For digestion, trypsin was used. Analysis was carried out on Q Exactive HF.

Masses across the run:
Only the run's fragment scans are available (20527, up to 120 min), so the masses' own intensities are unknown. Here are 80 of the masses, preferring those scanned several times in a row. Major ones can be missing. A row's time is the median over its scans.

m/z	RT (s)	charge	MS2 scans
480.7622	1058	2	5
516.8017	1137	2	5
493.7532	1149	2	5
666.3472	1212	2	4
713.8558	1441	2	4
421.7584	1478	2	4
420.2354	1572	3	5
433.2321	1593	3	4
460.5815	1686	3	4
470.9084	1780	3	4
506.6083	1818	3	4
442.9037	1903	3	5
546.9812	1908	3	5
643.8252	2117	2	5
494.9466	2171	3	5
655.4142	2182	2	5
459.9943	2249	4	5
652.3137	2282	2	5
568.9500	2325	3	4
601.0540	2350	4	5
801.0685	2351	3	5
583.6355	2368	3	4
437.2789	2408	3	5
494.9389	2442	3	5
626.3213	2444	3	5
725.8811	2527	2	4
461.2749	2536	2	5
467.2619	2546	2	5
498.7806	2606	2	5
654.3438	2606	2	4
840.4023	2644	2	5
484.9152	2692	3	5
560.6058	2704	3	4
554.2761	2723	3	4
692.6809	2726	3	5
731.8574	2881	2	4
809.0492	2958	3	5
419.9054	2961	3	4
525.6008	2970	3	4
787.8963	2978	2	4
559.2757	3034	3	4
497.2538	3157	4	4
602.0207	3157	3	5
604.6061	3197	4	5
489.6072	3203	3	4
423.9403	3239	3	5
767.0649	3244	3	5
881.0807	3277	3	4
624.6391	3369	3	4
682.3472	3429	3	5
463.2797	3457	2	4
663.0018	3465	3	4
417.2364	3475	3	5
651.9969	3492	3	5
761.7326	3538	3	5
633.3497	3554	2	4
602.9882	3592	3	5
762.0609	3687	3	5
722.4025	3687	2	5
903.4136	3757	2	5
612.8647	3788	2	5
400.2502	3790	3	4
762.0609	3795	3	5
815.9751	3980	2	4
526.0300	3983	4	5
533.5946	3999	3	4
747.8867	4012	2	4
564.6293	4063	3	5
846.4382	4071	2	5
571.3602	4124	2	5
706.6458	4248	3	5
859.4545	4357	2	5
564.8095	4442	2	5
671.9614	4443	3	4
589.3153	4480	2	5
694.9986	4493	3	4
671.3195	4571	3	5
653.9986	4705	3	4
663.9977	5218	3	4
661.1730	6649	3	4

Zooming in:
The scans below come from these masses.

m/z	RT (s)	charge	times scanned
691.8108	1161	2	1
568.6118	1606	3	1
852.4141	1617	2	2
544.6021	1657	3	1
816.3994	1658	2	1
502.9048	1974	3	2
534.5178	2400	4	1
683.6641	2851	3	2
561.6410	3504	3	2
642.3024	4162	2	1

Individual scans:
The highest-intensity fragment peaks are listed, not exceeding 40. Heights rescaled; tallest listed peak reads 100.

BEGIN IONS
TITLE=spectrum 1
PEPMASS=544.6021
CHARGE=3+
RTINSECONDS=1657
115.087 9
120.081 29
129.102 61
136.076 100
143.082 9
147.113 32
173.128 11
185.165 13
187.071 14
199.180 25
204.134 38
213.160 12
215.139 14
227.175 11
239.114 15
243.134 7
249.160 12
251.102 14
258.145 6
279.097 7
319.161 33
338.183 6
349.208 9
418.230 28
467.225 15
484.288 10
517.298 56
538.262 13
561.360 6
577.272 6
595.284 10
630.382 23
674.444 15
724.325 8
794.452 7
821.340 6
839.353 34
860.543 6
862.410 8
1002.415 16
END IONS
Interpretation: HTVEAGEDYIVVDGK
How sure: very high, 99%
Next best: none in contention
Fragment ions:
m/z 129.102: y1-H2O
m/z 136.076: immonium Y
m/z 147.113: y1
m/z 185.165: int(IV-CO)
m/z 187.071: int(GE)
m/z 204.134: y2
m/z 213.160: int(IV)
m/z 239.114: b2
m/z 251.102: int(DY-CO)
m/z 279.097: int(DY)
m/z 319.161: y3
m/z 338.183: b3
m/z 418.230: y4
m/z 467.225: b4
m/z 517.298: y5
m/z 538.262: b5
m/z 577.272: b6-H2O
m/z 595.284: b6
m/z 630.382: y6
m/z 724.325: b7
m/z 821.340: b8-H2O
m/z 839.353: b8
m/z 1002.415: b9

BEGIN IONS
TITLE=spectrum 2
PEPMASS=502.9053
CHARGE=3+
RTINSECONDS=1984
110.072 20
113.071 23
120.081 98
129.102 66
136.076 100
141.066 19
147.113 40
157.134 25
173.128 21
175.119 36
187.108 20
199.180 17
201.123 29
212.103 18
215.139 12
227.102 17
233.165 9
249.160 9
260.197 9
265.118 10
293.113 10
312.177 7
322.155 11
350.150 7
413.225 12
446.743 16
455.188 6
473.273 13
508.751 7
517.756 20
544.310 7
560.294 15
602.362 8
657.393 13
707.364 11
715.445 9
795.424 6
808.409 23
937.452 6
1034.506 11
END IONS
Interpretation: GTAENPETFFTHR
How sure: very high, 99%
Next best: none in contention
Fragment ions:
m/z 110.072: immonium H
m/z 120.081: immonium F
m/z 141.066: b2-H2O
m/z 175.119: y1
m/z 212.103: b3-H2O
m/z 312.177: y2
m/z 413.225: y3
m/z 455.188: b5-H2O
m/z 508.751: y8-H2O^2
m/z 517.756: y8^2
m/z 560.294: y4
m/z 707.364: y5
m/z 808.409: y6
m/z 937.452: y7
m/z 1034.506: y8

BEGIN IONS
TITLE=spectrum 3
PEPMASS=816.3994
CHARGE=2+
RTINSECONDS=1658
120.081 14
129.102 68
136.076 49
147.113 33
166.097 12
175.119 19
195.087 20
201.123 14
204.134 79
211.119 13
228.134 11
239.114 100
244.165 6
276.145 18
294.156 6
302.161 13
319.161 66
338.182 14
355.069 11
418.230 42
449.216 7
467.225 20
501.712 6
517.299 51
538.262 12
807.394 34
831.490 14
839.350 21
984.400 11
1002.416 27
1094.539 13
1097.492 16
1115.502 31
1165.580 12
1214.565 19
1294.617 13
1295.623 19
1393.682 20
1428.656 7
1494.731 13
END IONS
The same neutral mass as scan 1, at another charge and at about the same time. The peaks in common include that scan's b5, b8, b9, y1, y2, y3, y4 and y5.
Interpretation: HTVEAGEDYIVVDGK
How sure: very high, 99%
Next best: none in contention
Fragment ions:
m/z 129.102: y1-H2O
m/z 136.076: immonium Y
m/z 147.113: y1
m/z 201.123: int(TV)
m/z 204.134: y2
m/z 211.119: a2
m/z 239.114: b2
m/z 319.161: y3
m/z 338.182: b3
m/z 418.230: y4
m/z 449.216: b4-H2O
m/z 467.225: b4
m/z 501.712: b9^2
m/z 517.299: y5
m/z 538.262: b5
m/z 807.394: prec-H2O^2
m/z 839.350: b8
m/z 984.400: b9-H2O
m/z 1002.416: b9
m/z 1094.539: y10
m/z 1097.492: b10-H2O
m/z 1115.502: b10
m/z 1165.580: y11
m/z 1214.565: b11
m/z 1294.617: y12
m/z 1295.623: b12-H2O
m/z 1393.682: y13
m/z 1428.656: b13
m/z 1494.731: y14

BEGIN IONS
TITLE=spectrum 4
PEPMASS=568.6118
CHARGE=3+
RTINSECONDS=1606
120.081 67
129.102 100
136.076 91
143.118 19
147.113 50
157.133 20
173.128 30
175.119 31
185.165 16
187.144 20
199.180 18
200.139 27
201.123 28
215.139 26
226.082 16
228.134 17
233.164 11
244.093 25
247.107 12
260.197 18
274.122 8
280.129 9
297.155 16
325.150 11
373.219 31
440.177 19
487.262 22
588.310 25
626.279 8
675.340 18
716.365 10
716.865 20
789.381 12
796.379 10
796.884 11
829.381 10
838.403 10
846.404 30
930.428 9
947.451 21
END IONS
Interpretation: ENVDVSITGNSTNPTR
How sure: very high, 99%
Next best: none in contention
Fragment ions:
m/z 175.119: y1
m/z 226.082: b2-H2O
m/z 244.093: b2
m/z 325.150: b3-H2O
m/z 373.219: y3
m/z 440.177: b4-H2O
m/z 487.262: y4
m/z 588.310: y5
m/z 626.279: b6-H2O
m/z 675.340: y6
m/z 789.381: y7
m/z 829.381: y8-NH3
m/z 846.404: y8
m/z 930.428: y9-NH3
m/z 947.451: y9

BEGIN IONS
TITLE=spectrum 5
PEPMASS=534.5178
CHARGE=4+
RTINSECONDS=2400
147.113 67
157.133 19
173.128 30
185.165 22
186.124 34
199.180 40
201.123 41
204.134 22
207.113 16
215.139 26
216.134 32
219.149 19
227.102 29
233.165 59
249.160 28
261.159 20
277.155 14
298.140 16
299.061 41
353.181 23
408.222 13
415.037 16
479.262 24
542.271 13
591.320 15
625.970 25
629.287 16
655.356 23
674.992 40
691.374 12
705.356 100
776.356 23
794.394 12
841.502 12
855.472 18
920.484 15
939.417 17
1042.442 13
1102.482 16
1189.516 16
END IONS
Interpretation: IFEDRLDYYSKPEAGFGK
How sure: high, 90%
Next best: none in contention
Fragment ions:
m/z 147.113: y1
m/z 186.124: y2-H2O
m/z 204.134: y2
m/z 233.165: a2
m/z 261.159: b2
m/z 298.140: int(PEA)
m/z 353.181: y7^2
m/z 408.222: y4
m/z 479.262: y5
m/z 542.271: y10^2
m/z 705.356: y7
m/z 920.484: y9

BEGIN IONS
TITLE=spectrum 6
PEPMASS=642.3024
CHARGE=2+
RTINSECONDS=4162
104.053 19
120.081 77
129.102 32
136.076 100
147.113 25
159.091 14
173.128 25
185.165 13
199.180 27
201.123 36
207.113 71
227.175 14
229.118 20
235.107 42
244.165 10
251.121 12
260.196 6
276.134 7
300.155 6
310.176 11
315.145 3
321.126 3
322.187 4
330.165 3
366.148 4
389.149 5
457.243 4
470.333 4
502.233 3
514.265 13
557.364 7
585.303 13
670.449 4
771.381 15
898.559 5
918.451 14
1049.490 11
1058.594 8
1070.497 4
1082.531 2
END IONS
Interpretation: AYMFWAGFYK
How sure: very high, 99%
Next best: none in contention
Fragment ions:
m/z 104.053: immonium M
m/z 120.081: immonium F
m/z 129.102: y1-H2O
m/z 136.076: immonium Y
m/z 147.113: y1
m/z 159.091: immonium W
m/z 207.113: a2
m/z 235.107: b2
m/z 276.134: int(AGF)
m/z 310.176: y2
m/z 315.145: int(WAG)
m/z 366.148: b3
m/z 457.243: y3
m/z 514.265: y4
m/z 585.303: y5
m/z 771.381: y6
m/z 918.451: y7
m/z 1049.490: y8

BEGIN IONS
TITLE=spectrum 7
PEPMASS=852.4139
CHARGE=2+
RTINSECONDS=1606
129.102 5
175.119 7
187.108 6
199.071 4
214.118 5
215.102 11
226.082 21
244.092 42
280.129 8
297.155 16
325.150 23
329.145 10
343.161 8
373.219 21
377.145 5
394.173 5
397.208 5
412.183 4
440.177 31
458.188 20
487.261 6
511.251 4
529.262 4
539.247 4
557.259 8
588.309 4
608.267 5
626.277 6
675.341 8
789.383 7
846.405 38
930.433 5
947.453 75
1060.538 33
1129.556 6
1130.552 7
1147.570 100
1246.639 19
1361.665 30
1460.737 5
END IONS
The same neutral mass as scan 4, at another charge and at about the same time. Recurring here: scan 4's y1, y3, y4, y5, y6, y7, y8 and y9.
Interpretation: ENVDVSITGNSTNPTR
How sure: very high, 99%
Next best: none in contention
Fragment ions:
m/z 175.119: y1
m/z 187.108: int(VS)
m/z 214.118: int(NV)
m/z 215.102: int(VD)
m/z 226.082: b2-H2O
m/z 244.092: b2
m/z 325.150: b3-H2O
m/z 329.145: int(NVD)
m/z 343.161: b3
m/z 373.219: y3
m/z 440.177: b4-H2O
m/z 458.188: b4
m/z 487.261: y4
m/z 529.262: a5
m/z 539.247: b5-H2O
m/z 557.259: b5
m/z 588.309: y5
m/z 626.277: b6-H2O
m/z 675.341: y6
m/z 789.383: y7
m/z 846.405: y8
m/z 930.433: y9-NH3
m/z 947.453: y9
m/z 1060.538: y10
m/z 1129.556: y11-H2O
m/z 1130.552: y11-NH3
m/z 1147.570: y11
m/z 1246.639: y12
m/z 1361.665: y13
m/z 1460.737: y14

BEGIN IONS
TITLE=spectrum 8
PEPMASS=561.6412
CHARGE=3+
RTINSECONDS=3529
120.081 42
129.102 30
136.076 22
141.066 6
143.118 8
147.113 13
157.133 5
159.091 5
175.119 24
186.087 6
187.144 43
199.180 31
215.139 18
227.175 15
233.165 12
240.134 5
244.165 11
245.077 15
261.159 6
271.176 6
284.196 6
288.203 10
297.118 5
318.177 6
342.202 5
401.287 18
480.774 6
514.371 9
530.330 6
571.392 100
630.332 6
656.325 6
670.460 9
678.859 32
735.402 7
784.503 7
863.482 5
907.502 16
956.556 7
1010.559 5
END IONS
Interpretation: ILDEGQAGDNVGLLLR
How sure: very high, 99%
Next best: none in contention
Fragment ions:
m/z 175.119: y1
m/z 186.087: int(GQ)
m/z 199.180: a2
m/z 227.175: b2
m/z 245.077: int(DE)
m/z 271.176: y2-NH3
m/z 284.196: int(GLL)
m/z 288.203: y2
m/z 342.202: b3
m/z 401.287: y3
m/z 514.371: y4
m/z 571.392: y5
m/z 656.325: b6
m/z 670.460: y6
m/z 784.503: y7
m/z 956.556: y9
m/z 1010.559: y10-NH3

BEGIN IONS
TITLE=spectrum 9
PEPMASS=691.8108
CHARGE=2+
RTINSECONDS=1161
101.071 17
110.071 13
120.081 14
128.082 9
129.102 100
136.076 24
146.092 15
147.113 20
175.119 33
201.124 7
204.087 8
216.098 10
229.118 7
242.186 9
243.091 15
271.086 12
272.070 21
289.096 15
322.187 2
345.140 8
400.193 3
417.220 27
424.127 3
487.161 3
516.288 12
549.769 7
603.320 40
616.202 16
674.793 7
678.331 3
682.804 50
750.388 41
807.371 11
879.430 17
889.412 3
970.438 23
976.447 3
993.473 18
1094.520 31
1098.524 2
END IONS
Interpretation: QC[+57.0215]TNEFSVQNR
How sure: very high, 99%
Next best: none in contention
Fragment ions:
m/z 101.071: a1
m/z 120.081: immonium F
m/z 175.119: y1
m/z 216.098: int(TN)
m/z 271.086: b2-H2O
m/z 272.070: b2-NH3
m/z 289.096: b2
m/z 345.140: int(TNE)
m/z 400.193: y3-NH3
m/z 417.220: y3
m/z 487.161: b4-NH3
m/z 516.288: y4
m/z 603.320: y5
m/z 616.202: b5-NH3
m/z 682.804: prec-H2O^2
m/z 750.388: y6
m/z 879.430: y7
m/z 976.447: y8-NH3
m/z 993.473: y8
m/z 1094.520: y9

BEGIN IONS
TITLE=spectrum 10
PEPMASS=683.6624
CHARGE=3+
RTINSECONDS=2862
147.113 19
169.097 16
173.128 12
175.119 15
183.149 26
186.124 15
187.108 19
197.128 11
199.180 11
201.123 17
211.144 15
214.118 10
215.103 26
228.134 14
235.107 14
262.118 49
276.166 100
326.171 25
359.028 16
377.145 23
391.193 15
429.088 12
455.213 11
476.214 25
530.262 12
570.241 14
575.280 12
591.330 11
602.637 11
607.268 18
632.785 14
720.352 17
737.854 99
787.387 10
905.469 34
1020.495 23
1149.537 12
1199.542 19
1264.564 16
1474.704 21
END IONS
Interpretation: VDFNVPLDEN[+0.9840]GKITDDTR
How sure: very high, 99%
Next best: none in contention
Fragment ions:
m/z 175.119: y1
m/z 183.149: int(PL-CO)
m/z 186.124: int(GK)
m/z 187.108: a2
m/z 197.128: int(VP)
m/z 211.144: int(PL)
m/z 214.118: int(NV)
m/z 215.103: b2
m/z 262.118: int(FN)
m/z 276.166: y2
m/z 326.171: int(PLD)
m/z 377.145: int(DFN)
m/z 391.193: y3
m/z 455.213: int(PLDE)
m/z 476.214: b4
m/z 570.241: int(PLDEN[+0.9840])
m/z 575.280: b5
m/z 607.268: y5
m/z 632.785: y11^2
m/z 720.352: y6
m/z 737.854: y13^2
m/z 787.387: y14^2
m/z 905.469: y8
m/z 1020.495: y9
m/z 1149.537: y10
m/z 1264.564: y11
m/z 1474.704: y13

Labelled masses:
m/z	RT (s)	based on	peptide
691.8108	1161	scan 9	QC[+57.0215]TNEFSVQNR
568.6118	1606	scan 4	ENVDVSITGNSTNPTR
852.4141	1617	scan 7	ENVDVSITGNSTNPTR
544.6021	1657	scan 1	HTVEAGEDYIVVDGK
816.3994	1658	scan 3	HTVEAGEDYIVVDGK
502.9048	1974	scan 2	GTAENPETFFTHR
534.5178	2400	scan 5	IFEDRLDYYSKPEAGFGK
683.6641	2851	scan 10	VDFNVPLDEN[+0.9840]GKITDDTR
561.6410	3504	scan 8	ILDEGQAGDNVGLLLR
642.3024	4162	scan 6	AYMFWAGFYK